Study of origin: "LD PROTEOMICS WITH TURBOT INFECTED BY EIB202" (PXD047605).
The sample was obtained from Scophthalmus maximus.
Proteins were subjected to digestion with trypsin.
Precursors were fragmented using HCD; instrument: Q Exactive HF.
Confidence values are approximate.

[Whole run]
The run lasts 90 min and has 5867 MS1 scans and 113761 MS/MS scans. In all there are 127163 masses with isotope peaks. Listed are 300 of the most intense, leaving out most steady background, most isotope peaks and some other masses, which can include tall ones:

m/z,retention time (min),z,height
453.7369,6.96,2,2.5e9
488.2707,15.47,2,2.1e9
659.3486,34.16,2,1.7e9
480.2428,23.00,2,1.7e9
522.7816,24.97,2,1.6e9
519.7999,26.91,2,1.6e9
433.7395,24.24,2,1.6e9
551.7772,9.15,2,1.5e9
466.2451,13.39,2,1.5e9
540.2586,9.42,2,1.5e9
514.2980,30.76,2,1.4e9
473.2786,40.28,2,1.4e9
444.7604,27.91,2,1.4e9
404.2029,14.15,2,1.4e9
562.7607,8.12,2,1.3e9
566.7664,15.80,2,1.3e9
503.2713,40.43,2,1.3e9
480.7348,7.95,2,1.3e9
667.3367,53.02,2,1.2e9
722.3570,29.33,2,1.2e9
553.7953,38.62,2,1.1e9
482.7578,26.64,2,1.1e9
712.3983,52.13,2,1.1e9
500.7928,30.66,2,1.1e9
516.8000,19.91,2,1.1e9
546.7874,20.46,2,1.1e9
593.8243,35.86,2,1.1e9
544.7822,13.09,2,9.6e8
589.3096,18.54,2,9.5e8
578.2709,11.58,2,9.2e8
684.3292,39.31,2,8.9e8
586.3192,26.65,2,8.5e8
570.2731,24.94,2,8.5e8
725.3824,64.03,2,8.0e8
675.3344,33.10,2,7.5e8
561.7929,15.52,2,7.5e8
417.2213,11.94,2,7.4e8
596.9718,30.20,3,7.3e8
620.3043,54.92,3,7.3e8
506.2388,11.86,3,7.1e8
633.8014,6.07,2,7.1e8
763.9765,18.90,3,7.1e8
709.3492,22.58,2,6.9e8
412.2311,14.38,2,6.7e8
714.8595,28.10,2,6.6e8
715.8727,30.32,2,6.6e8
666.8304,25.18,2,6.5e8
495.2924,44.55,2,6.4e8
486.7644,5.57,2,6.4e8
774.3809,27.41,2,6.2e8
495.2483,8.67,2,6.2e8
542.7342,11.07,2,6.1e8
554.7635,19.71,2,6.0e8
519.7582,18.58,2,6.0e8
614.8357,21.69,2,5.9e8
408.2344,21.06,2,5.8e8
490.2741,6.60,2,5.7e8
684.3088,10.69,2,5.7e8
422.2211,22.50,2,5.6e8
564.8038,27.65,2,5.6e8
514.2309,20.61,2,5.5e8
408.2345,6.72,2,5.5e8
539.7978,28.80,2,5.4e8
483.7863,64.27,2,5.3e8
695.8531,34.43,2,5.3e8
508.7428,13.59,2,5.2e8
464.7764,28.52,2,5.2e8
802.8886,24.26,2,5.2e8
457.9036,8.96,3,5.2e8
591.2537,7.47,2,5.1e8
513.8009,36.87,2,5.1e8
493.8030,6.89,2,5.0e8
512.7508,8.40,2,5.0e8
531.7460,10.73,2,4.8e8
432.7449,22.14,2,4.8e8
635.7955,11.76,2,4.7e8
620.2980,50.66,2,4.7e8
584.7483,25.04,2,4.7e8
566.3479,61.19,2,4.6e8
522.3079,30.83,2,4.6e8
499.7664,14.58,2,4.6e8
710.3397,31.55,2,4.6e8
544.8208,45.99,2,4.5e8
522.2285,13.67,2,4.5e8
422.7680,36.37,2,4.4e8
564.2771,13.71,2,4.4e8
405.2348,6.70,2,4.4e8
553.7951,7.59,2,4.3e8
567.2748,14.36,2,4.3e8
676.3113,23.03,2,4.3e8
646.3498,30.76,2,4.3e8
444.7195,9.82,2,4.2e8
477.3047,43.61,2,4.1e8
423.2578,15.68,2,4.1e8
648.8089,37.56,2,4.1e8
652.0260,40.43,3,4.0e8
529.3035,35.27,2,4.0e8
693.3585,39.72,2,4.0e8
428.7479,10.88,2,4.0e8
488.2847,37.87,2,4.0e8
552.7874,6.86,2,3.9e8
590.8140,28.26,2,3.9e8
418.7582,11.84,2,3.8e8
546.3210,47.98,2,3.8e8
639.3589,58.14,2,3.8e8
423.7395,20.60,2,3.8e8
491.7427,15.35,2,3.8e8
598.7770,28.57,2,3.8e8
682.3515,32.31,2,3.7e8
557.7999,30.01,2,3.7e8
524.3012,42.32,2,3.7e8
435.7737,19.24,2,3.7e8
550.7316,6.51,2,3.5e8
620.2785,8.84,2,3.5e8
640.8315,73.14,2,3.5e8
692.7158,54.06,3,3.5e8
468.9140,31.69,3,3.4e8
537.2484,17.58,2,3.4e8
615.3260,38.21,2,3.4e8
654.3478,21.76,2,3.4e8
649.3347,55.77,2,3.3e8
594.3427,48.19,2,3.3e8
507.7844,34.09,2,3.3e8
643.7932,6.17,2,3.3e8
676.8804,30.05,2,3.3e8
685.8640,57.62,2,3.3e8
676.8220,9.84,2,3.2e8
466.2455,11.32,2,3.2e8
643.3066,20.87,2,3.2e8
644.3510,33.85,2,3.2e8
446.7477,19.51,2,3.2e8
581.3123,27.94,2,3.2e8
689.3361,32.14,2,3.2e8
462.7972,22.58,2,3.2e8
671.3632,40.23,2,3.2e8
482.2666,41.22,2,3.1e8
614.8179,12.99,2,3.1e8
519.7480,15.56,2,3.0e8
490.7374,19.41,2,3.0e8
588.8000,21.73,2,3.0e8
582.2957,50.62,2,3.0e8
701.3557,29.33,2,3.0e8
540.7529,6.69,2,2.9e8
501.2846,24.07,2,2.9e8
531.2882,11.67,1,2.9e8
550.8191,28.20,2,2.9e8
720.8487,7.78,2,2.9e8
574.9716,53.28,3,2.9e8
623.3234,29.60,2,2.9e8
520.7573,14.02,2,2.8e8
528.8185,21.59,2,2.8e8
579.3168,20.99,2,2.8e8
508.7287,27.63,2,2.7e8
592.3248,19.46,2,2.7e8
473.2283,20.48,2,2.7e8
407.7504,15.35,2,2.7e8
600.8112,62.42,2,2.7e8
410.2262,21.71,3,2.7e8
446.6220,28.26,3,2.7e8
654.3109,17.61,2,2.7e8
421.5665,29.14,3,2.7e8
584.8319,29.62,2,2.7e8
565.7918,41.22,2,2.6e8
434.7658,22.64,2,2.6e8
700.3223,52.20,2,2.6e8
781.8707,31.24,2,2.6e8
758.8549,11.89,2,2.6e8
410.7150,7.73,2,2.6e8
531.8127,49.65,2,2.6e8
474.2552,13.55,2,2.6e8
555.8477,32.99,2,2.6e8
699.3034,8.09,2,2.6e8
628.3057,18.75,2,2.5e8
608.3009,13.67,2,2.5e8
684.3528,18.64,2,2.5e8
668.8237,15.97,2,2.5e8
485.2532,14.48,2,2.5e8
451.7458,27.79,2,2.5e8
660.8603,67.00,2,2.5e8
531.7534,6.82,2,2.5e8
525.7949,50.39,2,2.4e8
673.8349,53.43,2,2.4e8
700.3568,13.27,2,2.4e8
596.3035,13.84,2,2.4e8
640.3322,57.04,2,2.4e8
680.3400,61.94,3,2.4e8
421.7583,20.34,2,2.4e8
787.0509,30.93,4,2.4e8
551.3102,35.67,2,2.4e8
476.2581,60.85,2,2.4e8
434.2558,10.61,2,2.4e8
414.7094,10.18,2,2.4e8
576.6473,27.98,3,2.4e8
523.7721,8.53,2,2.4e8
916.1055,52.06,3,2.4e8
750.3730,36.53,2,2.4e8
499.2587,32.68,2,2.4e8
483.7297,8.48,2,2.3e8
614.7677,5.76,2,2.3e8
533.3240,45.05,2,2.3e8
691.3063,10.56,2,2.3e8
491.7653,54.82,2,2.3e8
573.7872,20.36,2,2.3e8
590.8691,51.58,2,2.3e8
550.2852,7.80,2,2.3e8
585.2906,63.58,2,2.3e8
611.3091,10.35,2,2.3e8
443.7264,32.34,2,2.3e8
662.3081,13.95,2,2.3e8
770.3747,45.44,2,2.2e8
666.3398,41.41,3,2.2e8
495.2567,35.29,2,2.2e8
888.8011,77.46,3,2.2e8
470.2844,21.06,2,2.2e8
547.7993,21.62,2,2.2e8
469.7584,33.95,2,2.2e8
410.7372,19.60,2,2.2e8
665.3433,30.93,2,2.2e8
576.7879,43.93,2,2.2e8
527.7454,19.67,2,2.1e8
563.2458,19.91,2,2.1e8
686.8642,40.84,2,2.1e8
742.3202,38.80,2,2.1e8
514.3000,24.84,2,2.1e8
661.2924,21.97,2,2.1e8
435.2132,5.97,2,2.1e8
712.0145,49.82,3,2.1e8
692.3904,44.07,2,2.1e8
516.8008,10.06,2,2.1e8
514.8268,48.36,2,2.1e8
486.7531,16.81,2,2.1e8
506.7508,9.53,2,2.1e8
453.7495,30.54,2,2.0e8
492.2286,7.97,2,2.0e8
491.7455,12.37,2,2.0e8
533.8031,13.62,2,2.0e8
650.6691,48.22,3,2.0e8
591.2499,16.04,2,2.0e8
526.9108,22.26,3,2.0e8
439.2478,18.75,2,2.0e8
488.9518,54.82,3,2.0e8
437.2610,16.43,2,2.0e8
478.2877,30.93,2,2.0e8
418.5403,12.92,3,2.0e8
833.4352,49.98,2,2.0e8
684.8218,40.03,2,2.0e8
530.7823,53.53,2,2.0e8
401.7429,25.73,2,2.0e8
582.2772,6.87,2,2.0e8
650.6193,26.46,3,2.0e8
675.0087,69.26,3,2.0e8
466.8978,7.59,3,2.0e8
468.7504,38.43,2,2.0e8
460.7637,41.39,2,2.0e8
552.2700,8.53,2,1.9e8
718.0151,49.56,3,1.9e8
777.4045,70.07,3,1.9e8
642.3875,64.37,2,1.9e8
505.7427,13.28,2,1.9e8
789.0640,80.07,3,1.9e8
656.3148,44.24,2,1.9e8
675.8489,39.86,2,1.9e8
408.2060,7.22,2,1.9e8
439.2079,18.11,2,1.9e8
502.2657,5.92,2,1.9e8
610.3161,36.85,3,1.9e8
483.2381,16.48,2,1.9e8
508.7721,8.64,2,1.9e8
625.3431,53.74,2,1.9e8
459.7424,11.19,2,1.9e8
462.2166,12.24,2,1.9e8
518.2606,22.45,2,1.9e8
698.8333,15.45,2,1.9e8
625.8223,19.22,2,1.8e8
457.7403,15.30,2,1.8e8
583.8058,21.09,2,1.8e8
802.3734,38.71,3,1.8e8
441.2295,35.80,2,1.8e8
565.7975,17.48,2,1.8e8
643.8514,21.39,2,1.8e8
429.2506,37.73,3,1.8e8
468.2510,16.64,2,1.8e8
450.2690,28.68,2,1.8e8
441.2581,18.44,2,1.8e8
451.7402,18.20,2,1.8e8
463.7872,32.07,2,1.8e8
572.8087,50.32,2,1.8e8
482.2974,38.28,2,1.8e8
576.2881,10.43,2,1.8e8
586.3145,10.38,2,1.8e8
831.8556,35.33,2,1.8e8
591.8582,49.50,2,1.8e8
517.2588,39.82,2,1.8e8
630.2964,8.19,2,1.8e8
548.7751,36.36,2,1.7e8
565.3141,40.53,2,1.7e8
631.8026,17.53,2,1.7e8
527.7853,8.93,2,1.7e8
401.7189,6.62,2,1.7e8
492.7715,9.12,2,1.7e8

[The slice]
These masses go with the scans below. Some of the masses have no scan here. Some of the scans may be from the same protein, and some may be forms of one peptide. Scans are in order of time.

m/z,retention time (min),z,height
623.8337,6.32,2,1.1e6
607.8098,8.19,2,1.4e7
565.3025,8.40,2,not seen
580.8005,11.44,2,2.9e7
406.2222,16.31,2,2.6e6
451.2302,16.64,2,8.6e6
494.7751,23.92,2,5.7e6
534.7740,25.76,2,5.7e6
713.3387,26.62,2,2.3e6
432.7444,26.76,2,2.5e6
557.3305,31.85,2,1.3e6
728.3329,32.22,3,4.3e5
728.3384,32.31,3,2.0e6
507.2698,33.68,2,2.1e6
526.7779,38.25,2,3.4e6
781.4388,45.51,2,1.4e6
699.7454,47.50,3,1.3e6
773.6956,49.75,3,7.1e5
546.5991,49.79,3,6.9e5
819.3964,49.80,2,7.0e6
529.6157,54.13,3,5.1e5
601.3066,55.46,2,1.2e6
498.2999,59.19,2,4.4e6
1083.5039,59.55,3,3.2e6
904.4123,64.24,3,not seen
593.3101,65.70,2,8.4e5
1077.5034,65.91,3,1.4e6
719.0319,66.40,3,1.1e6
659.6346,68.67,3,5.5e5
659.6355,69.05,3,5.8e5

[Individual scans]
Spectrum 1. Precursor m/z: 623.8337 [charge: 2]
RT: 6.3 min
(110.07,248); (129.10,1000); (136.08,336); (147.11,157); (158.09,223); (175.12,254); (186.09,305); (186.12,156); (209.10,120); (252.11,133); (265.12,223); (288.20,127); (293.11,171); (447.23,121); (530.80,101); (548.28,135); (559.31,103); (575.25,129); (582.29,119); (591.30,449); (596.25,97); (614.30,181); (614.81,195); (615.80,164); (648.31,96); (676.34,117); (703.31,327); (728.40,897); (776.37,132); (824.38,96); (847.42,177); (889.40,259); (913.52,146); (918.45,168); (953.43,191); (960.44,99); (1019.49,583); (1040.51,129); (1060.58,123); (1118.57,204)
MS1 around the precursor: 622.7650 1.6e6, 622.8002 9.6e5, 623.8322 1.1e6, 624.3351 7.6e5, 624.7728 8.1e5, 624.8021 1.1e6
Top candidate: KVTAAQAC[Carbamidomethyl]ELR (confident)
Protein: Enoyl-CoA delta isomerase 2 (eci2, A0A8D3AGF6)
Peaks accounted for: 158.09 y1-NH3+ | 175.12 y1+ | 288.20 y2+ | 648.31 y5+ | 776.37 y6+ | 847.42 y7+ | 918.45 y8+ | 1019.49 y9+ | 1118.57 y10+

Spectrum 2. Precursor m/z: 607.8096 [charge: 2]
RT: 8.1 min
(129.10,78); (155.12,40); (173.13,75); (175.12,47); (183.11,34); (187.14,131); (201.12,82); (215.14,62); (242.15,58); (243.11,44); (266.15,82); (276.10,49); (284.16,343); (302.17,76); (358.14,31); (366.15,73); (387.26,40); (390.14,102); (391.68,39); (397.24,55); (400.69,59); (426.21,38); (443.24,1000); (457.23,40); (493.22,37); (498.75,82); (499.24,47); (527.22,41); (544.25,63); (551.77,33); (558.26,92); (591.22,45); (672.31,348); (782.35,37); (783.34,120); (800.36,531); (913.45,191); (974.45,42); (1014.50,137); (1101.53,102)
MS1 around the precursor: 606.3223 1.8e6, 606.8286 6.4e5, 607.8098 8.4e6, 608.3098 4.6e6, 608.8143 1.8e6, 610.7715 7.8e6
Top candidate: LSTLQNDPGNR (confident)
Protein: Enoyl-CoA delta isomerase 2 (eci2, A0A8D3AGF6)
Peaks accounted for: 173.13 a2+ | 175.12 y1+ | 183.11 b2-H2O+ | 187.14 TL-CO internal | 201.12 b2+ | 215.14 TL internal | 242.15 LQ internal | 243.11 QN internal | 284.16 b3-H2O+ | 302.17 b3+ | 358.14 QND internal | 391.68 y7-H2O++ | 397.24 b4-H2O+ | 400.69 y7++ | 426.21 y4-NH3+ | 443.24 y4+ | 457.23 y8++ | 498.75 y9-H2O++ | 499.24 y9-NH3++ | 558.26 y5+ | 672.31 y6+ | 782.35 y7-H2O+ | 783.34 y7-NH3+ | 800.36 y7+ | 913.45 y8+ | 1014.50 y9+ | 1101.53 y10+

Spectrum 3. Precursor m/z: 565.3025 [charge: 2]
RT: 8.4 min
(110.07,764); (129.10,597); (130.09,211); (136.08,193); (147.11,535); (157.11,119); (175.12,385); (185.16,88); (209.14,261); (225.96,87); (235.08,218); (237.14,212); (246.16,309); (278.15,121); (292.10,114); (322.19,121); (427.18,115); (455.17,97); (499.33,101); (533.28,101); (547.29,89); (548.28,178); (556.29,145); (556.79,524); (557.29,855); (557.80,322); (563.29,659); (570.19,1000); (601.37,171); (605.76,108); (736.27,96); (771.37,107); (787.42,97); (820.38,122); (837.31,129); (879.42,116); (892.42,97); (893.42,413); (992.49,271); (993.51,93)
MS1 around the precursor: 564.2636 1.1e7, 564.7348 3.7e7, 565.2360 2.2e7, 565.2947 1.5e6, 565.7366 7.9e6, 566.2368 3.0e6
Top candidate: RQEDELIAR (confident)
Protein: Ribosomal biogenesis protein LAS1L (F2P81_011885, A0A6A4SRF5)
Peaks accounted for: 157.11 y1-H2O+ | 175.12 y1+ | 246.16 y2+ | 556.29 precursor-H2O++ | 556.79 precursor-NH3++ | 601.37 y5+ | 771.37 b6+

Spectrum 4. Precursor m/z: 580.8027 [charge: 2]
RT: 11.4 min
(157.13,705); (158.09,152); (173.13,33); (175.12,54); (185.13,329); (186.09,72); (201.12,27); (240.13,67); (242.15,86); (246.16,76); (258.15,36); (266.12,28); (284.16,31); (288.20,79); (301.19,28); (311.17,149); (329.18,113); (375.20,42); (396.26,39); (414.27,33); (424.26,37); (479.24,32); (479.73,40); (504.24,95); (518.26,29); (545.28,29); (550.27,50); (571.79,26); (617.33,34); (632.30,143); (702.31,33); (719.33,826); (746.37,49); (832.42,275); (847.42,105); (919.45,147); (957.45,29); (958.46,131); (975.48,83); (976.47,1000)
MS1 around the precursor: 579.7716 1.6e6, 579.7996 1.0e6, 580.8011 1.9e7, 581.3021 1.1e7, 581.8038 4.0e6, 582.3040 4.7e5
Top candidate: ALGSISQEEAR (probable)
Protein: Enoyl-CoA delta isomerase 2 (eci2, A0A8D3AGF6)
Peaks accounted for: 157.13 a2+ | 158.09 y1-NH3+ | 173.13 SI-CO internal | 175.12 y1+ | 185.13 b2+ | 201.12 SI internal | 240.13 LGS-H2O internal | 242.15 b3+ | 246.16 y2+ | 258.15 LGS internal | 301.19 a4+ | 311.17 b4-H2O+ | 329.18 b4+ | 375.20 y3+ | 424.26 b5-H2O+ | 479.73 y9-H2O++ | 504.24 y4+ | 545.28 y10++ | 571.79 precursor-H2O++ | 632.30 y5+ | 702.31 y6-NH3+ | 719.33 y6+ | 832.42 y7+ | 919.45 y8+ | 958.46 y9-H2O+ | 976.47 y9+

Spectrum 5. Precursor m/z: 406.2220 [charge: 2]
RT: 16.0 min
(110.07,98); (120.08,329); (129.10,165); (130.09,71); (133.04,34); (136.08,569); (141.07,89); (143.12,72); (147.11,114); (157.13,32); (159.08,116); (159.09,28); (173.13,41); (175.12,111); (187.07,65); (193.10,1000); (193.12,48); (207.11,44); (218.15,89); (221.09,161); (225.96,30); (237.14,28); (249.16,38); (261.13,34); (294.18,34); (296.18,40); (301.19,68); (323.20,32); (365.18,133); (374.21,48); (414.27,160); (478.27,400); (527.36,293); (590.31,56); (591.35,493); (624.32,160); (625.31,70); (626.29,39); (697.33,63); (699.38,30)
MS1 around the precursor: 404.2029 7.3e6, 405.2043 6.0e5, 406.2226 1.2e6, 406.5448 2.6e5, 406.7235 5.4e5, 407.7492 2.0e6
Top candidate: GYILM[Oxidation]AK (confident)
Protein: Cathepsin L1-like (F2P81_014348, A0A6A4SW22)
Peaks accounted for: 129.10 y1-H2O+ | 130.09 y1-NH3+ | 136.08 immonium Y | 147.11 y1+ | 193.10 a2+ | 218.15 y2+ | 221.09 b2+ | 261.13 LM[Oxidation] internal | 296.18 y5++ | 301.19 y3-CH4SO+ | 365.18 y3+ | 414.27 y4-CH4SO+ | 478.27 y4+ | 527.36 y5-CH4SO+ | 591.35 y5+

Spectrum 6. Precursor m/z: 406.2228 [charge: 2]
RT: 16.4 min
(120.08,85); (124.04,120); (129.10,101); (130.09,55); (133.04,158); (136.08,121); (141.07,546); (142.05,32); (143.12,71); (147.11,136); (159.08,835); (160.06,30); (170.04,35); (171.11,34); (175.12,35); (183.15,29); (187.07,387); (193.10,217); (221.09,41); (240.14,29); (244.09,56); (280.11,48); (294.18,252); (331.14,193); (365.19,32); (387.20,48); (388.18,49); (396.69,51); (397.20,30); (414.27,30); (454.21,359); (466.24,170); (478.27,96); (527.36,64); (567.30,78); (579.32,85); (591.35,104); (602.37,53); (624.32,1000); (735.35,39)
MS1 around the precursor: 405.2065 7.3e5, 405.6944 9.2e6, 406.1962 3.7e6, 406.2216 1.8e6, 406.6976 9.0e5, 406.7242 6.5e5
The same precursor as scan 5 and at about the same time. The peaks in common include that scan's b2+, y1+, y3+, y4+ and y5+.
Top candidate: GYILM[Oxidation]AK (probable)
Protein: Cathepsin L1-like (F2P81_014348, A0A6A4SW22)
Peaks accounted for: 129.10 y1-H2O+ | 130.09 y1-NH3+ | 136.08 immonium Y | 147.11 y1+ | 193.10 a2+ | 221.09 b2+ | 365.19 y3+ | 414.27 y4-CH4SO+ | 478.27 y4+ | 527.36 y5-CH4SO+ | 591.35 y5+

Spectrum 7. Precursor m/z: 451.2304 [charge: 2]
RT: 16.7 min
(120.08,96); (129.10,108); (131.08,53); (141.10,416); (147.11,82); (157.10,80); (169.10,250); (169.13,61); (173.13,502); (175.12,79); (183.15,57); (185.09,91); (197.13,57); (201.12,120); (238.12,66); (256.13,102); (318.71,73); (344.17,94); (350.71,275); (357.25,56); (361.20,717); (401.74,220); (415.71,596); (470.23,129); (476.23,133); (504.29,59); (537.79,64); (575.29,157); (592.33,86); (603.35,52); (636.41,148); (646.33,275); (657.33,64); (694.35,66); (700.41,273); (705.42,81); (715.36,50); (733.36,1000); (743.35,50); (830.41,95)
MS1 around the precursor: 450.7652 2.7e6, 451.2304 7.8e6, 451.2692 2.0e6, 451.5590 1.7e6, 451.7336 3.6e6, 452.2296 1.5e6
Top candidate: APSAVDWR (confident)
Protein: Cathepsin L1-like (F2P81_014348, A0A6A4SW22)
Peaks accounted for: 141.10 a2+ | 157.10 PS-CO internal | 169.10 b2+ | 175.12 y1+ | 185.09 PS internal | 238.12 b3-H2O+ | 256.13 b3+ | 361.20 y2+ | 415.71 y7++ | 470.23 PSAVD internal | 476.23 y3+ | 575.29 y4+ | 646.33 y5+ | 715.36 y6-H2O+ | 733.36 y6+ | 830.41 y7+

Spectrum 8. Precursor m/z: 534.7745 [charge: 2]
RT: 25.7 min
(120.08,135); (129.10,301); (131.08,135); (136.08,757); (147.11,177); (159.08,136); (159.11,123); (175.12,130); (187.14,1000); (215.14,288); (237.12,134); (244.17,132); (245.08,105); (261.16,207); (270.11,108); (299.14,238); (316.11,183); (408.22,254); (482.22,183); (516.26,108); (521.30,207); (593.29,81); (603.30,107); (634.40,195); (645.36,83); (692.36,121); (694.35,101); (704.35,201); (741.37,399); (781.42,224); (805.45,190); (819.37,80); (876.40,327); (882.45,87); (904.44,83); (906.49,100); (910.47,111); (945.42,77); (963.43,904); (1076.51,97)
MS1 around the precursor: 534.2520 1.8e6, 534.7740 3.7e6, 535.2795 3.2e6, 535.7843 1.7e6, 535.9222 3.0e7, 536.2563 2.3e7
Top candidate: ASEM[Oxidation]LLFNK (confident)
Protein: Enoyl-CoA delta isomerase 2 (eci2, A0A8D3AGF6)
Peaks accounted for: 120.08 immonium F | 129.10 y1-H2O+ | 131.08 a2+ | 147.11 y1+ | 159.08 b2+ | 261.16 y2+ | 270.11 b3-H2O+ | 408.22 y3+ | 521.30 y4+ | 634.40 y5+ | 781.42 y6+ | 904.44 b8-H2O+ | 910.47 y7+

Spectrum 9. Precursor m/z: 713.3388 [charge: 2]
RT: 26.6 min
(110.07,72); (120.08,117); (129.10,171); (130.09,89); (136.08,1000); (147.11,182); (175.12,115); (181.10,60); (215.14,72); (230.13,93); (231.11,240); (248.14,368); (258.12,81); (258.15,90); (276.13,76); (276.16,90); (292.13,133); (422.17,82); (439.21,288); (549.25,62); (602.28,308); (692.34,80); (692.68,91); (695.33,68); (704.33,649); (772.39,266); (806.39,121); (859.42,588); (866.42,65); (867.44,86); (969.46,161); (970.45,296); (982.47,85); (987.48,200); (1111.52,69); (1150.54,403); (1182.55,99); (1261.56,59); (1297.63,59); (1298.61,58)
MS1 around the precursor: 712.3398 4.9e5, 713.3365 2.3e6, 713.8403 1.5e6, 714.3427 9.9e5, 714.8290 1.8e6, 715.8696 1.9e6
Top candidate: QFYQSGIYYEK (confident)
Protein: Cathepsin L1-like (F2P81_014348, A0A6A4SW22)
Peaks accounted for: 120.08 immonium F | 129.10 y1-H2O+ | 130.09 y1-NH3+ | 136.08 immonium Y | 147.11 y1+ | 248.14 a2+ | 258.12 b2-H2O+ | 258.15 y2-H2O+ | 276.13 b2+ | 276.16 y2+ | 292.13 YQ internal | 422.17 b3-NH3+ | 439.21 y3+ | 549.25 b4-H2O+ | 602.28 y4+ | 704.33 precursor-H2O++ | 772.39 y6+ | 806.39 b7-H2O+ | 859.42 y7+ | 969.46 b8-H2O+ | 970.45 y8-NH3+ | 987.48 y8+ | 1150.54 b9+ | 1261.56 b10-H2O+ | 1297.63 y10+

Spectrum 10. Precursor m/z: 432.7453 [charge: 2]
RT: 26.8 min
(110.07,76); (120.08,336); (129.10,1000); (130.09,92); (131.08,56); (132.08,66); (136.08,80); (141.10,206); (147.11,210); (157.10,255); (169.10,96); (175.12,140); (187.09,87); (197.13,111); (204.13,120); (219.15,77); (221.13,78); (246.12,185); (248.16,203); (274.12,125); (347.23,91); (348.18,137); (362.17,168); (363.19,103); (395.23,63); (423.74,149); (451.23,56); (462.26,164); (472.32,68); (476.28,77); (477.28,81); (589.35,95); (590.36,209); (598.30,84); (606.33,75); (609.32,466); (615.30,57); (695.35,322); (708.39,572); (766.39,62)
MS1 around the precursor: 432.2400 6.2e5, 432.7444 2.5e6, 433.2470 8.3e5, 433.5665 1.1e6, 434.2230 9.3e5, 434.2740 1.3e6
Top candidate: GVVFDVTK (confident)
Protein: Neudesin neurotrophic factor (nenf, A0A8D3D7N8)
Peaks accounted for: 120.08 immonium F | 129.10 a2+ | 130.09 y1-NH3+ | 147.11 y1+ | 157.10 b2+ | 248.16 y2+ | 347.23 y3+ | 362.17 VFD internal | 395.23 y7-H2O++ | 423.74 precursor-H2O++ | 462.26 y4+ | 609.32 y5+ | 708.39 y6+

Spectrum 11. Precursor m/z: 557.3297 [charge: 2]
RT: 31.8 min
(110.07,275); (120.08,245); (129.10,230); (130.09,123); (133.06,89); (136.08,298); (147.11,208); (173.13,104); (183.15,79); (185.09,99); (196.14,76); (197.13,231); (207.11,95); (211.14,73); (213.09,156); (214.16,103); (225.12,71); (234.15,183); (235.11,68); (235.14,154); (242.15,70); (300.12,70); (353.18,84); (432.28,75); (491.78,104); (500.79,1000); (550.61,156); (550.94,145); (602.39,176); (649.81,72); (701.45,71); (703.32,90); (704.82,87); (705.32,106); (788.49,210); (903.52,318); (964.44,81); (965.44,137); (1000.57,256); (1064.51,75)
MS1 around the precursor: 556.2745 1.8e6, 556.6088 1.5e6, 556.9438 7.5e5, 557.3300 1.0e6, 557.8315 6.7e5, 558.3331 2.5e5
Top candidate: IPDSVAVVVSK (confident)
Protein: NIF3-like protein 1 (nif3l1, A0A2U9CNA7)
Peaks accounted for: 129.10 y1-H2O+ | 130.09 y1-NH3+ | 147.11 y1+ | 183.15 a2+ | 185.09 PD-CO internal | 211.14 b2+ | 213.09 PD internal | 234.15 y2+ | 300.12 PDS internal | 432.28 y4+ | 491.78 y10-H2O++ | 500.79 y10++ | 602.39 y6+ | 701.45 y7+ | 788.49 y8+ | 903.52 y9+ | 1000.57 y10+

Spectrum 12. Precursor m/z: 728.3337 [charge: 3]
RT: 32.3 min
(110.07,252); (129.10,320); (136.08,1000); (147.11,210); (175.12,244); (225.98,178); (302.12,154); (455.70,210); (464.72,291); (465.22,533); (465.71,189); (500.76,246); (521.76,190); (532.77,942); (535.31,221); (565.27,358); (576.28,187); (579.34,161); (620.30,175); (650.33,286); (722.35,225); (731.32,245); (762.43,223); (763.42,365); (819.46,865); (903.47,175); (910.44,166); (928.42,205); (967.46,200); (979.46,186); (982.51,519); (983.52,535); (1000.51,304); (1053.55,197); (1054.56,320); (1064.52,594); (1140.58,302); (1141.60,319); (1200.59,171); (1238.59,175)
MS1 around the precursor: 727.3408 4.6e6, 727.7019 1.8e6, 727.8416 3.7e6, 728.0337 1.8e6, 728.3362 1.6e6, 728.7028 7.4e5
Top candidate: QATQGPC[Carbamidomethyl]TTSSPGM[Oxidation]LDFVNR (probable)
Protein: Enoyl-CoA delta isomerase 2 (eci2, A0A8D3AGF6)
Peaks accounted for: 175.12 y1+ | 302.12 PGM[Oxidation] internal | 500.76 y9-CH4SO++ | 532.77 y9++ | 535.31 y4+ | 565.27 b6-H2O+ | 576.28 y10++ | 650.33 y5+ | 763.42 y6+ | 903.47 y8-CH4SO+ | 910.44 y7+ | 967.46 y8+ | 1064.52 y9+ | 1238.59 y11+

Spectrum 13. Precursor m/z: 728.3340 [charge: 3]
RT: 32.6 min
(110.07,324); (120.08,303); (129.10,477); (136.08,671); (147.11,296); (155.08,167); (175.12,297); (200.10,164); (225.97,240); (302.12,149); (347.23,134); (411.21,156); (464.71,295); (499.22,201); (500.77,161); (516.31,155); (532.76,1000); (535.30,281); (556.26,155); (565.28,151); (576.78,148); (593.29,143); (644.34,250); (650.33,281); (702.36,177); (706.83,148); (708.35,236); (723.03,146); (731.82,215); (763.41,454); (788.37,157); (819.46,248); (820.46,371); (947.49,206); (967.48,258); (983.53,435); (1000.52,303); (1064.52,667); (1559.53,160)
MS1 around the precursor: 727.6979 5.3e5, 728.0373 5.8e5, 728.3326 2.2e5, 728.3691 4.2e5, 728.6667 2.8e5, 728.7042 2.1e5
Same precursor as scan 12 and at about the same time. The peaks in common include that scan's y1+, y4+, y5+, y6+, y8+, y9+ and y9++.
Top candidate: QATQGPC[Carbamidomethyl]TTSSPGM[Oxidation]LDFVNR (probable)
Protein: Enoyl-CoA delta isomerase 2 (eci2, A0A8D3AGF6)
Peaks accounted for: 120.08 immonium F | 175.12 y1+ | 200.10 b2+ | 302.12 PGM[Oxidation] internal | 532.76 y9++ | 535.30 y4+ | 650.33 y5+ | 763.41 y6+ | 967.48 y8+ | 1000.52 y9-CH4SO+ | 1064.52 y9+

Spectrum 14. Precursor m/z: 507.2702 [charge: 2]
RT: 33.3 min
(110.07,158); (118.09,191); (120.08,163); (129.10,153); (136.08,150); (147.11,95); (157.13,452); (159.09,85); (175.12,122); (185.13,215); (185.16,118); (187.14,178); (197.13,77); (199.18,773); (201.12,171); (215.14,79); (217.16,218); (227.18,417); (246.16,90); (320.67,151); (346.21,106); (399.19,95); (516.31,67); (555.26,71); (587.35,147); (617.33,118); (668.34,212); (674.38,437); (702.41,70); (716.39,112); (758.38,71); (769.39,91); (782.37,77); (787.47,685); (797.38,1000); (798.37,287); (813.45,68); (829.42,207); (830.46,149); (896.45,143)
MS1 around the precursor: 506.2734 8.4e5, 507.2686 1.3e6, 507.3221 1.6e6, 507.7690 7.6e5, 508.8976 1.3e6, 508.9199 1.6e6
Top candidate: ADRDPLEVV (probable)
Protein: NIF3-like protein 1 (nif3l1, A0A2U9CNA7)
Peaks accounted for: 118.09 y1+ | 217.16 y2+ | 399.19 b7++ | 555.26 b5+ | 668.34 b6+ | 769.39 a7+ | 797.38 b7+ | 896.45 b8+
Probably co-isolated: LIISAAVAAGK, charge 2, m/z 507.32; its peaks: 147.11 y1+ | 227.18 b2+ | 346.21 y4+ | 516.31 y6+ | 587.35 y7+ | 674.38 y8+ | 787.47 y9+

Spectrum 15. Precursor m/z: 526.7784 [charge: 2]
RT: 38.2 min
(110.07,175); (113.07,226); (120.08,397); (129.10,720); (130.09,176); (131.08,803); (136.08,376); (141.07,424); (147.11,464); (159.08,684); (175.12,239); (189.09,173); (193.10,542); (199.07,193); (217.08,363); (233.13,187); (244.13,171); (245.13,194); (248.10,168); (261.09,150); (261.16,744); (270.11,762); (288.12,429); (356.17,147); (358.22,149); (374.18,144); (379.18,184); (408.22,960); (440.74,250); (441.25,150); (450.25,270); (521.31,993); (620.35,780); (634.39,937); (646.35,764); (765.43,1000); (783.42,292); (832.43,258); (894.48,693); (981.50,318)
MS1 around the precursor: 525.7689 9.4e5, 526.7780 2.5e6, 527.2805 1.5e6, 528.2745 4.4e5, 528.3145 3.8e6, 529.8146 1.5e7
Against scan 8, the neutral mass is about 15.99 Da lighter. Shared peaks include scan 8's b2+, y1+, y2+, y3+, y4+ and y5+. Moved by the same mass: scan 8's y6+ to 765.43, y7+ to 894.48.
Top candidate: ASEMLLFNK (confident)
Protein: Enoyl-CoA delta isomerase 2 (eci2, A0A8D3AGF6)
Peaks accounted for: 120.08 immonium F | 129.10 y1-H2O+ | 130.09 y1-NH3+ | 131.08 a2+ | 141.07 b2-H2O+ | 147.11 y1+ | 159.08 b2+ | 189.09 SE-CO internal | 199.07 SE-H2O internal | 217.08 SE internal | 244.13 y2-NH3+ | 245.13 ML internal | 261.09 EM internal | 261.16 y2+ | 270.11 b3-H2O+ | 288.12 b3+ | 358.22 MLL internal | 374.18 EML internal | 408.22 y3+ | 521.31 y4+ | 634.39 y5+ | 765.43 y6+ | 894.48 y7+ | 981.50 y8+

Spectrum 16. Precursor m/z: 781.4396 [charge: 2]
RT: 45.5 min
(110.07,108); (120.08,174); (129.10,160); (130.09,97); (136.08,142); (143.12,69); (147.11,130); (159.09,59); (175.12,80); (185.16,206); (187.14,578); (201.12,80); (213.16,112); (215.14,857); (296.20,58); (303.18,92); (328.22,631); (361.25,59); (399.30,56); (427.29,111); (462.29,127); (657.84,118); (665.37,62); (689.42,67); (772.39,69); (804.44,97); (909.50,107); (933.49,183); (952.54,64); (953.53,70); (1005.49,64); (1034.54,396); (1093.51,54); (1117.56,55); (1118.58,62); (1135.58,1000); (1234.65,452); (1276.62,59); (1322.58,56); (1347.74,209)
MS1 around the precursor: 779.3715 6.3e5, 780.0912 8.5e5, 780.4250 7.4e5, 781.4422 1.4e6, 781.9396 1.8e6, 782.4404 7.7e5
Top candidate: TLLVTTEDNITTIK (confident)
Protein: Enoyl-CoA delta isomerase 2 (eci2, A0A8D3AGF6)
Peaks accounted for: 129.10 y1-H2O+ | 130.09 y1-NH3+ | 147.11 y1+ | 185.16 LV-CO internal | 187.14 a2+ | 201.12 VT internal | 213.16 LV internal | 215.14 b2+ | 328.22 b3+ | 361.25 y3+ | 399.30 a4+ | 427.29 b4+ | 462.29 y4+ | 665.37 y12-H2O++ | 689.42 y6+ | 804.44 y7+ | 933.49 y8+ | 1034.54 y9+ | 1135.58 y10+ | 1234.65 y11+ | 1347.74 y12+

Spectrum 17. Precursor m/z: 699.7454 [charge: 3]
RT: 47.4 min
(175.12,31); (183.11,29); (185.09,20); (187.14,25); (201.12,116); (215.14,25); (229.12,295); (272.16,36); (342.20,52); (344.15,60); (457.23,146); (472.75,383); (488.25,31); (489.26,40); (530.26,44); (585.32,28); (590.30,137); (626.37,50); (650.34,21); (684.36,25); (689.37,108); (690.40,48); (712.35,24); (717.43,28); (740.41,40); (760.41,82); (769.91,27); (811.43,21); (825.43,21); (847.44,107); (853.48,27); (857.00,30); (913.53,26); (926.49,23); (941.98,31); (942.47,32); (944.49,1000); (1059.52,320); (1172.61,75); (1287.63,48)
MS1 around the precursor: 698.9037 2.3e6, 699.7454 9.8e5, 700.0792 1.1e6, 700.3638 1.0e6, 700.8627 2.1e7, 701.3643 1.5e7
Top candidate: SALLAAHPGLTVILNPEKPR (probable)
Protein: Selenoprotein H (A0A8D3BBS4)
Peaks accounted for: 175.12 y1+ | 272.16 b3+ | 626.37 y5+ | 717.43 y13++ | 740.41 y6+ | 853.48 y7+ | 857.00 y16++ | 913.53 b18++

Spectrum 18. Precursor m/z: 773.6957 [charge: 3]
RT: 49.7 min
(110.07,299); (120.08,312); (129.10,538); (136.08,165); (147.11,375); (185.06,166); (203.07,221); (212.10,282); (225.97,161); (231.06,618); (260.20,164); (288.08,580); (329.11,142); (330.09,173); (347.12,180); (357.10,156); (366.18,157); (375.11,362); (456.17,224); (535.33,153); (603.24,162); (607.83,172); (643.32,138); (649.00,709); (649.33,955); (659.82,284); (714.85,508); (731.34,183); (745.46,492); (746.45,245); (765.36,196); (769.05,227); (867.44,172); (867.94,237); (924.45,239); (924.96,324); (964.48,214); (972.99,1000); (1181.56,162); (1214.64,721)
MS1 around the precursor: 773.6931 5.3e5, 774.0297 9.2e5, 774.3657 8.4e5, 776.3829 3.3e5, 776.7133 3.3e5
Top candidate: DDGSPNEDFKPEDQPLFQIK (confident)
Protein: Neudesin neurotrophic factor (nenf, A0A8D3D7N8)
Peaks accounted for: 120.08 immonium F | 129.10 y1-H2O+ | 147.11 y1+ | 203.07 a2+ | 212.10 PN internal | 231.06 b2+ | 260.20 y2+ | 288.08 b3+ | 347.12 a4+ | 357.10 b4-H2O+ | 375.11 b4+ | 456.17 PNED internal | 535.33 y4+ | 603.24 PNEDF internal | 607.83 y10++ | 731.34 PNEDFK internal | 745.46 y6+ | 867.44 y14++ | 867.94 y14++ iso1 | 924.45 y15++ | 964.48 y16-NH3++ | 972.99 y16++ | 1214.64 y10+

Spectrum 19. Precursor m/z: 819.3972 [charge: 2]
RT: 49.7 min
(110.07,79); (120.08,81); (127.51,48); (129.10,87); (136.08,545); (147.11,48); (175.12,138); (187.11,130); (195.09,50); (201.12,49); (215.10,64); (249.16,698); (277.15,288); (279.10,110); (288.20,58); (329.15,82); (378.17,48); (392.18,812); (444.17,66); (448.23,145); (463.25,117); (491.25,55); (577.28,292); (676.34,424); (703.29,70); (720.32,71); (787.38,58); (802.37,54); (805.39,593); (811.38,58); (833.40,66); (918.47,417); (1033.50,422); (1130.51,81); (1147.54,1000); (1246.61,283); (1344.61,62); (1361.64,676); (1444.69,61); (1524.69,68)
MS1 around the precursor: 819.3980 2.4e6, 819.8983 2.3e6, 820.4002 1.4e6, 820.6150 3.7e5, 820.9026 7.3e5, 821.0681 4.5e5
Top candidate: LYDVNDLEVEC[Carbamidomethyl]LR (confident)
Protein: Enoyl-CoA delta isomerase 2 (eci2, A0A8D3AGF6)
Peaks accounted for: 136.08 immonium Y | 175.12 y1+ | 187.11 DV-CO internal | 215.10 DV internal | 249.16 a2+ | 277.15 b2+ | 279.10 YD internal | 288.20 y2+ | 329.15 DVN internal | 378.17 YDV internal | 392.18 b3+ | 444.17 DVND internal | 448.23 y3+ | 463.25 a4+ | 491.25 b4+ | 577.28 y4+ | 676.34 y5+ | 703.29 b6-NH3+ | 720.32 b6+ | 787.38 y6-H2O+ | 805.39 y6+ | 833.40 b7+ | 918.47 y7+ | 1033.50 y8+ | 1130.51 y9-NH3+ | 1147.54 y9+ | 1246.61 y10+ | 1344.61 y11-NH3+ | 1361.64 y11+ | 1524.69 y12+

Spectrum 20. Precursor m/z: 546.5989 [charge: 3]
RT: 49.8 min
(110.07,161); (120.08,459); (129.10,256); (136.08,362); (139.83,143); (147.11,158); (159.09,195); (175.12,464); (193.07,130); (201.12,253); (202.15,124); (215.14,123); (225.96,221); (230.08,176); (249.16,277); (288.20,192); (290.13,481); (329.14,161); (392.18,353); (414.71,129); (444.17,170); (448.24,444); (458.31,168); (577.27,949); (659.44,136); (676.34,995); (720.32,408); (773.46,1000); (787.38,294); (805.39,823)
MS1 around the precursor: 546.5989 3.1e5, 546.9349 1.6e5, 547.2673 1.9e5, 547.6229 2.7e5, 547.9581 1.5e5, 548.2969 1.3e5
Same neutral mass as scan 19, in a different charge state and at about the same time. The peaks in common include scan 19's b3+, b6+, y1+, y2+, y3+, y4+, y5+ and y6+.
Top candidate: LYDVNDLEVEC[Carbamidomethyl]LR (confident)
Protein: Enoyl-CoA delta isomerase 2 (eci2, A0A8D3AGF6)
Peaks accounted for: 136.08 immonium Y | 175.12 y1+ | 230.08 ND internal | 249.16 a2+ | 288.20 y2+ | 329.14 DVN internal | 392.18 b3+ | 448.24 y3+ | 577.27 y4+ | 676.34 y5+ | 720.32 b6+ | 787.38 y6-H2O+ | 805.39 y6+

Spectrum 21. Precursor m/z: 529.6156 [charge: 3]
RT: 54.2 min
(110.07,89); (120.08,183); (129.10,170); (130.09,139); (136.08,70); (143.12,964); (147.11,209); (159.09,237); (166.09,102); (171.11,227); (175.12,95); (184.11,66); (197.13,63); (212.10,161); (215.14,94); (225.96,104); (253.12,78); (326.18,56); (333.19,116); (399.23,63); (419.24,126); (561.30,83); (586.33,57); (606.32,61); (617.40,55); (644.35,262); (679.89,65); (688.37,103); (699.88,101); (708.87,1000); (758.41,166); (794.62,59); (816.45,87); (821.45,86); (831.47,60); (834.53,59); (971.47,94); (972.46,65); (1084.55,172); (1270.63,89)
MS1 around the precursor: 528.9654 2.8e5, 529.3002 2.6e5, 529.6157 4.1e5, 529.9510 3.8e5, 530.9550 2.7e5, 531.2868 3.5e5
Top candidate: AVELRPDLSC[Carbamidomethyl]LWK (probable)
Protein: Sulfatase N-terminal domain-containing protein (F2P81_013454, A0A6A4SMK1)
Peaks accounted for: 129.10 y1-H2O+ | 130.09 y1-NH3+ | 143.12 a2+ | 147.11 y1+ | 159.09 immonium W | 171.11 b2+ | 333.19 y2+ | 606.32 y4+ | 644.35 y10++ | 699.88 y11-H2O++ | 708.87 y11++ | 758.41 y12++

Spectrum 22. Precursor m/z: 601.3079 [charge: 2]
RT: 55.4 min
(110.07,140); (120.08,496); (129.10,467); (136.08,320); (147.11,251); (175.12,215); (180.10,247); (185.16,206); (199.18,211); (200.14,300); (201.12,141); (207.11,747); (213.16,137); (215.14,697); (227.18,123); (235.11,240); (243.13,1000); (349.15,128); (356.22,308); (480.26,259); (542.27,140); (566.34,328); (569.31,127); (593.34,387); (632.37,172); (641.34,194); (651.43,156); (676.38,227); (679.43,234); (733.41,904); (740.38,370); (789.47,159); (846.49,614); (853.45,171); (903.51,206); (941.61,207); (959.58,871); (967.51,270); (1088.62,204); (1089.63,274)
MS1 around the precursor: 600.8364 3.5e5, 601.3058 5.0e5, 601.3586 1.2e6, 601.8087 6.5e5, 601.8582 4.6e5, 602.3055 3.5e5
Top candidate: SFNLM[Oxidation]LSAFR (confident)
Protein: 1-acyl-sn-glycerol-3-phosphate acyltransferase (agpat2, A0A8D3AHP8)
Peaks accounted for: 120.08 immonium F | 175.12 y1+ | 207.11 a2+ | 235.11 b2+ | 349.15 b3+ | 480.26 y4+ | 569.31 precursor-CH4SO++ | 593.34 y5+ | 676.38 y6-CH4SO+ | 740.38 y6+ | 853.45 y7+ | 903.51 y8-CH4SO+ | 967.51 y8+
Probably co-isolated: LELLTEVSGLK, charge 2, m/z 601.36; its peaks: 147.11 y1+ | 243.13 b2+ | 356.22 b3+ | 632.37 y6+ | 733.41 y7+ | 846.49 y8+ | 959.58 y9+ | 1088.62 y10+

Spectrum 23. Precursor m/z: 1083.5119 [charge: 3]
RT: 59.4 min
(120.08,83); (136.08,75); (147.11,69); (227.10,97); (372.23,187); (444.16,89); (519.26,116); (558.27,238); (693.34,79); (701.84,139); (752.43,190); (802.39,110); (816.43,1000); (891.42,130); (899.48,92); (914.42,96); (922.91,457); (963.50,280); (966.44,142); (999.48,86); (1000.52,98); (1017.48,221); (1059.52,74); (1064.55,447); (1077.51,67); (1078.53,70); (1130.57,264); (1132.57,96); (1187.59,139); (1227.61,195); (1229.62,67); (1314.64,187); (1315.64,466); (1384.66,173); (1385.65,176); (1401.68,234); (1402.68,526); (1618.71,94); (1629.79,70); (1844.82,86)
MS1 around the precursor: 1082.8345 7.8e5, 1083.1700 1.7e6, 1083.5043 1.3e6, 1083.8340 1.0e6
Top candidate: ATFHTPFSQLGQSPEGC[Carbamidomethyl]SSYTFPSLM[Oxidation]GPAK selected as M+2 (probable)
Protein: Enoyl-CoA delta isomerase 2 (eci2, A0A8D3AGF6)
Peaks accounted for: 120.08 immonium F | 136.08 immonium Y | 147.11 y1+ | 227.10 PE internal | 372.23 y4+ | 444.16 PEGC[Carbamidomethyl] internal | 519.26 y5+ | 558.27 b5+ | 701.84 b13++ | 752.43 y8-CH4SO+ | 802.39 b7+ | 816.43 y8+ | 914.42 b17-H2O++ | 922.91 y17++ | 963.50 y9+ | 966.44 y18++ | 999.48 b9-H2O+ | 1017.48 b9+ | 1064.55 y10+ | 1130.57 b10+ | 1187.59 b11+ | 1227.61 y11+ | 1314.64 y12+ | 1315.64 b12+ | 1384.66 b13-H2O+ | 1385.65 b13-NH3+ | 1401.68 y13+ | 1402.68 b13+ | 1618.71 y15+ | 1844.82 y17+

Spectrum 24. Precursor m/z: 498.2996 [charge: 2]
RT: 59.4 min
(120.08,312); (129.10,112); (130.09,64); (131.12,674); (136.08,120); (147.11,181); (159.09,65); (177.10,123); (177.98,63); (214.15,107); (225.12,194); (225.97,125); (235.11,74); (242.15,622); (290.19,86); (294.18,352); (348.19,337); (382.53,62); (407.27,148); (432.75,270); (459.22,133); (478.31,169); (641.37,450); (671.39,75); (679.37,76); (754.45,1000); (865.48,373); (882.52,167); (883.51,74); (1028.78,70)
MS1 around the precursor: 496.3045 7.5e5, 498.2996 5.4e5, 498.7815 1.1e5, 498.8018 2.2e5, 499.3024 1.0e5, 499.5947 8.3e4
Top candidate: LQIYALFK (confident)
Protein: Enoyl-CoA delta isomerase 2 (eci2, A0A8D3AGF6)
Peaks accounted for: 120.08 immonium F | 129.10 y1-H2O+ | 130.09 y1-NH3+ | 136.08 immonium Y | 147.11 y1+ | 214.15 a2+ | 225.12 b2-NH3+ | 235.11 YA internal | 242.15 b2+ | 294.18 y2+ | 348.19 IYA internal | 407.27 y3+ | 478.31 y4+ | 641.37 y5+ | 754.45 y6+ | 865.48 y7-NH3+

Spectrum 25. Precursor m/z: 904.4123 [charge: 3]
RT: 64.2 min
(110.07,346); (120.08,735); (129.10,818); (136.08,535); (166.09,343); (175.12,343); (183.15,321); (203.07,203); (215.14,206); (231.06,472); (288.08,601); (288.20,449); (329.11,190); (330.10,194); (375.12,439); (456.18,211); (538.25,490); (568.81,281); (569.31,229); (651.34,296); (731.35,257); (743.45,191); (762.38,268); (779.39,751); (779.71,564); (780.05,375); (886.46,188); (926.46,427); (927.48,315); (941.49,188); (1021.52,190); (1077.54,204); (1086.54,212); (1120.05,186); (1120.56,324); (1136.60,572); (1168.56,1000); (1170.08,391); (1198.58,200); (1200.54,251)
Top candidate: DDGSPNEDFKPEDQPLFQIKDEF selected as M+1 (probable)
Protein: Neudesin neurotrophic factor (nenf, A0A8D3D7N8)
Peaks accounted for: 120.08 immonium F | 166.09 y1+ | 203.07 a2+ | 231.06 b2+ | 288.08 b3+ | 375.12 b4+ | 456.18 PNED internal | 538.25 y4+ | 568.81 y9++ | 651.34 y5+ | 779.39 y6+ | 926.46 y7+ | 1021.52 y8-H2O+ | 1120.05 y18++ | 1120.56 y18++ iso1 | 1136.60 y9+ | 1168.56 y19++

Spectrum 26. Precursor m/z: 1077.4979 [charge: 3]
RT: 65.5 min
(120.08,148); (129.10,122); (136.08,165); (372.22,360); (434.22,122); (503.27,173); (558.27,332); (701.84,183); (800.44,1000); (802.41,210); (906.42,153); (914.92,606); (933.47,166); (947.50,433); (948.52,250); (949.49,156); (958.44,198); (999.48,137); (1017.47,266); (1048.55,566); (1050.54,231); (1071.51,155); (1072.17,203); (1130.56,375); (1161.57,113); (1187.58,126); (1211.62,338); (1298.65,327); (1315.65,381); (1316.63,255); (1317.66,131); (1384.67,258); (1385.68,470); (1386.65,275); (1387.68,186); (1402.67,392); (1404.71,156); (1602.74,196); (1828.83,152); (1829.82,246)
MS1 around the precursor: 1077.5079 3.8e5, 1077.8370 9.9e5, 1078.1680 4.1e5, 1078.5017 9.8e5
Top candidate: ATFHTPFSQLGQSPEGC[Carbamidomethyl]SSYTFPSLMGPAK (confident)
Protein: Enoyl-CoA delta isomerase 2 (eci2, A0A8D3AGF6)
Peaks accounted for: 120.08 immonium F | 129.10 y1-H2O+ | 136.08 immonium Y | 372.22 y4+ | 503.27 y5+ | 558.27 b5+ | 701.84 b13++ | 800.44 y8+ | 906.42 y17-NH3++ | 914.92 y17++ | 947.50 y9+ | 958.44 y18++ | 999.48 b9-H2O+ | 1017.47 b9+ | 1048.55 y10+ | 1071.51 precursor-H2O+++ | 1130.56 b10+ | 1187.58 b11+ | 1211.62 y11+ | 1298.65 y12+ | 1315.65 b12+ | 1384.67 b13-H2O+ | 1385.68 y13+ | 1402.67 b13+ | 1602.74 y15+ | 1828.83 y17+ | 1829.82 y17+ iso1

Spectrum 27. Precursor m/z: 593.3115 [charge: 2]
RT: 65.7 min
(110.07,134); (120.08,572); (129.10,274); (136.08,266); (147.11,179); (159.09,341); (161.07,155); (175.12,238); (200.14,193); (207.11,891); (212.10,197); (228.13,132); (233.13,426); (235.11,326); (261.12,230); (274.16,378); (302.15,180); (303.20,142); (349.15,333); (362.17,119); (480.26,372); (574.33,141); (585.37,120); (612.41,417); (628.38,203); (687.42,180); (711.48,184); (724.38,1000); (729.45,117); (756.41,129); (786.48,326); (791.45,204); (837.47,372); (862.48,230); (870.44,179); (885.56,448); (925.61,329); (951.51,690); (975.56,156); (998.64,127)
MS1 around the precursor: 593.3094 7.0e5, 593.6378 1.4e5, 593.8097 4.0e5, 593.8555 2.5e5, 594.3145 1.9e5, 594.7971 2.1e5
Compared with scan 22, the neutral mass is about 15.99 Da lighter. The peaks in common include scan 22's b2+, b3+, y1+ and y4+. Shifted by that mass: scan 22's y6+ to 724.38, y7+ to 837.47, y8+ to 951.51.
Top candidate: SFNLMLSAFR (probable)
Protein: 1-acyl-sn-glycerol-3-phosphate acyltransferase (agpat2, A0A8D3AHP8)
Peaks accounted for: 120.08 immonium F | 175.12 y1+ | 200.14 NL-CO internal | 207.11 a2+ | 228.13 NL internal | 235.11 b2+ | 349.15 b3+ | 480.26 y4+ | 724.38 y6+ | 837.47 y7+ | 951.51 y8+

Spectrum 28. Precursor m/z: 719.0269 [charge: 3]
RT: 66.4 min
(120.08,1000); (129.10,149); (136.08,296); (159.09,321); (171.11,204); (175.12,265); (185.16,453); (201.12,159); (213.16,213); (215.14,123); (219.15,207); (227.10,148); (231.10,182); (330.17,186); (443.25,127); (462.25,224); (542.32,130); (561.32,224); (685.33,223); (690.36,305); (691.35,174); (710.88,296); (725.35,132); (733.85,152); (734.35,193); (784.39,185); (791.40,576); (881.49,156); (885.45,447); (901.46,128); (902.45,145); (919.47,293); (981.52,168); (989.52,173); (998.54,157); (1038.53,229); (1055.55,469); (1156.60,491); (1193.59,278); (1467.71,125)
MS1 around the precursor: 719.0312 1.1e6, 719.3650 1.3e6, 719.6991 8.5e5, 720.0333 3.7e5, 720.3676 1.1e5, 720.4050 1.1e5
Top candidate: LVTEVFPESSFQTEVWTR (confident)
Protein: Enoyl-CoA delta isomerase 2 (eci2, A0A8D3AGF6)
Peaks accounted for: 120.08 immonium F | 159.09 immonium W | 175.12 y1+ | 185.16 a2+ | 201.12 VT internal | 213.16 b2+ | 227.10 PE internal | 231.10 TE internal | 330.17 VTE internal | 443.25 b4+ | 462.25 y3+ | 542.32 b5+ | 561.32 y4+ | 685.33 y11++ | 690.36 y5+ | 725.35 y12-NH3++ | 733.85 y12++ | 734.35 y12++ iso1 | 791.40 y6+ | 901.46 y7-H2O+ | 919.47 y7+

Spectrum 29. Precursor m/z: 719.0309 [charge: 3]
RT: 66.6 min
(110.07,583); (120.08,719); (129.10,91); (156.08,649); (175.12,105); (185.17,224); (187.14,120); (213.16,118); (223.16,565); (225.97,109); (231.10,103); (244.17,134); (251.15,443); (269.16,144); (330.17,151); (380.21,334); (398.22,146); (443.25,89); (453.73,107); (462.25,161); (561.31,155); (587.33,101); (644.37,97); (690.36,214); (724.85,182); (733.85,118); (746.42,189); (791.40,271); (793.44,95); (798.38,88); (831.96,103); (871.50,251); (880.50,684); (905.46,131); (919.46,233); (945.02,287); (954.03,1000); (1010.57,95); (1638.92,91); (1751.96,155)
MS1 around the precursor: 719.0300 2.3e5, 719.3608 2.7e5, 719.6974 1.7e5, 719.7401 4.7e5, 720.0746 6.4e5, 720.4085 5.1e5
The same precursor as scan 28 and at about the same time. The peaks in common include scan 28's b4+, y1+, y3+, y4+, y5+, y6+, y7+ and y12++.
Top candidate: LVTEVFPESSFQTEVWTR (confident)
Protein: Enoyl-CoA delta isomerase 2 (eci2, A0A8D3AGF6)
Peaks accounted for: 120.08 immonium F | 175.12 y1+ | 185.17 a2+ | 213.16 b2+ | 330.17 VTE internal | 443.25 b4+ | 462.25 y3+ | 561.31 y4+ | 690.36 y5+ | 724.85 y12-H2O++ | 733.85 y12++ | 791.40 y6+ | 798.38 y13-H2O++ | 919.46 y7+

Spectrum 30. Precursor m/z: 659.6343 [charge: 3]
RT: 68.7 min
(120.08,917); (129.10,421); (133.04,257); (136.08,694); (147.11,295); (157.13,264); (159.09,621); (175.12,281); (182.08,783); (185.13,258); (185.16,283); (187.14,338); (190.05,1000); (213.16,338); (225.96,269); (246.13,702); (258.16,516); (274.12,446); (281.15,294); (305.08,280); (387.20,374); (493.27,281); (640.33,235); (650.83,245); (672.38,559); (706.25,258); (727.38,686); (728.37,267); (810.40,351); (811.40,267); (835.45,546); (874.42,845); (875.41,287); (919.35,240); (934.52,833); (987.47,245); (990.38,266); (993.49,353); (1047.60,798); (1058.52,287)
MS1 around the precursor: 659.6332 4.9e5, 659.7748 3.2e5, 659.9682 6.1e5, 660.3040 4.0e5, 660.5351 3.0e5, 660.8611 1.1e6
Top candidate: WVSDEC[Carbamidomethyl]AAAIM[Oxidation]SFFQAK (probable)
Protein: Enoyl-CoA delta isomerase 2 (eci2, A0A8D3AGF6)
Peaks accounted for: 120.08 immonium F | 129.10 y1-H2O+ | 133.04 immonium C(cam) | 147.11 y1+ | 159.09 immonium W | 258.16 a2+ | 493.27 y4+ | 640.33 y5+ | 727.38 y6+ | 810.40 y7-CH4SO+ | 874.42 y7+ | 919.35 b8+ | 987.47 y8+ | 990.38 b9+ | 1058.52 y9+

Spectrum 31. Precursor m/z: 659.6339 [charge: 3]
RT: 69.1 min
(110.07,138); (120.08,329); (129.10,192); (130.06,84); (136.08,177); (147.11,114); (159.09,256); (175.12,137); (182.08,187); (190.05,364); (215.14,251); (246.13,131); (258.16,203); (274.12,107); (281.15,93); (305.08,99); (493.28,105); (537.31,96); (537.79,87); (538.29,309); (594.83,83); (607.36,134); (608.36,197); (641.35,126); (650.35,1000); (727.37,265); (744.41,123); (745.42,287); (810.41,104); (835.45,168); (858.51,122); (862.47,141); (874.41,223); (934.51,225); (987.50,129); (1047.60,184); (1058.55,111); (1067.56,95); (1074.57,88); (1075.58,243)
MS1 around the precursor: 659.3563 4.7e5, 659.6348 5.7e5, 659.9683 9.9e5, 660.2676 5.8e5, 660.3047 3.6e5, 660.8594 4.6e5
The same precursor as scan 30 and at about the same time. Recurring here: that scan's y1+, y4+, y6+ and y7+.
Top candidate: WVSDEC[Carbamidomethyl]AAAIM[Oxidation]SFFQAK (probable)
Protein: Enoyl-CoA delta isomerase 2 (eci2, A0A8D3AGF6)
Peaks accounted for: 120.08 immonium F | 129.10 y1-H2O+ | 147.11 y1+ | 159.09 immonium W | 258.16 a2+ | 493.28 y4+ | 727.37 y6+ | 810.41 y7-CH4SO+ | 874.41 y7+ | 987.50 y8+ | 1058.55 y9+

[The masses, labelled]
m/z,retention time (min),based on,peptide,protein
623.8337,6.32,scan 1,KVTAAQAC[Carbamidomethyl]ELR,eci2
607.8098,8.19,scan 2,LSTLQNDPGNR,eci2
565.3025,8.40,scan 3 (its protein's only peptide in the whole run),RQEDELIAR,Ribosomal biogenesis protein LAS1L (A0A6A4SRF5) (rests on one peptide)
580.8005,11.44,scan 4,ALGSISQEEAR,eci2
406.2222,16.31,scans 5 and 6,GYILM[Oxidation]AK,Cathepsin L1-like (A0A6A4SW22)
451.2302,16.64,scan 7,APSAVDWR,Cathepsin L1-like (A0A6A4SW22)
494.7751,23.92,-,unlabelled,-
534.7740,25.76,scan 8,ASEM[Oxidation]LLFNK,eci2
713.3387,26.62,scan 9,QFYQSGIYYEK,Cathepsin L1-like (A0A6A4SW22)
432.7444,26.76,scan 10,GVVFDVTK,nenf
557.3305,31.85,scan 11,IPDSVAVVVSK,nif3l1
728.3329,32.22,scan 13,QATQGPC[Carbamidomethyl]TTSSPGM[Oxidation]LDFVNR,eci2
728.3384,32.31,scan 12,QATQGPC[Carbamidomethyl]TTSSPGM[Oxidation]LDFVNR,eci2
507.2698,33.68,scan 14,ADRDPLEVV,nif3l1
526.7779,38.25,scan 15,ASEMLLFNK,eci2
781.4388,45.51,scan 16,TLLVTTEDNITTIK,eci2
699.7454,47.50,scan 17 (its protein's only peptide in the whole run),SALLAAHPGLTVILNPEKPR,Selenoprotein H (A0A8D3BBS4) (rests on one peptide)
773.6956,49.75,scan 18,DDGSPNEDFKPEDQPLFQIK,nenf
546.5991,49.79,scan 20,LYDVNDLEVEC[Carbamidomethyl]LR,eci2
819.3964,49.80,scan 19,LYDVNDLEVEC[Carbamidomethyl]LR,eci2
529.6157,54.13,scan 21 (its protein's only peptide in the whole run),AVELRPDLSC[Carbamidomethyl]LWK,Sulfatase N-terminal domain-containing protein (A0A6A4SMK1) (rests on one peptide)
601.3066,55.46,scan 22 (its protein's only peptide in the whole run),SFNLM[Oxidation]LSAFR,agpat2 (rests on one peptide)
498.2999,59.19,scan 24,LQIYALFK,eci2
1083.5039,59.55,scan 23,ATFHTPFSQLGQSPEGC[Carbamidomethyl]SSYTFPSLM[Oxidation]GPAK selected as M+2,eci2
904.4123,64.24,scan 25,DDGSPNEDFKPEDQPLFQIKDEF selected as M+1,nenf
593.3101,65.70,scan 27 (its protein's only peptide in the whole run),SFNLMLSAFR,agpat2 (rests on one peptide)
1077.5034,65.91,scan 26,ATFHTPFSQLGQSPEGC[Carbamidomethyl]SSYTFPSLMGPAK,eci2
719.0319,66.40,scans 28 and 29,LVTEVFPESSFQTEVWTR,eci2
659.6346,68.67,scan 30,WVSDEC[Carbamidomethyl]AAAIM[Oxidation]SFFQAK,eci2
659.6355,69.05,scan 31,WVSDEC[Carbamidomethyl]AAAIM[Oxidation]SFFQAK,eci2

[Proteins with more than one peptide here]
- Scans 1, 2, 4, 8, 12, 13, 15, 16, 19, 20, 23, 24, 26, 28, 29, 30 and 31: 11 peptides of Enoyl-CoA delta isomerase 2 (eci2, A0A8D3AGF6). These scans cover residues 38-48, 51-78, 86-96, 130-143, 254-321, 342-354 and 357-373 of its 376 residues.
- Scans 5, 6, 7 and 9: 3 peptides of Cathepsin L1-like (F2P81_014348, A0A6A4SW22). These scans cover residues 302-309, 447-457 and 500-506 of its 523 residues.
- Scans 10, 18 and 25: 3 peptides of Neudesin neurotrophic factor (nenf, A0A8D3D7N8). These scans cover residues 68-75 and 148-170 of its 170 residues.
- Scans 11 and 14: 2 peptides of NIF3-like protein 1 (nif3l1, A0A2U9CNA7). These scans cover residues 414-433 of its 433 residues.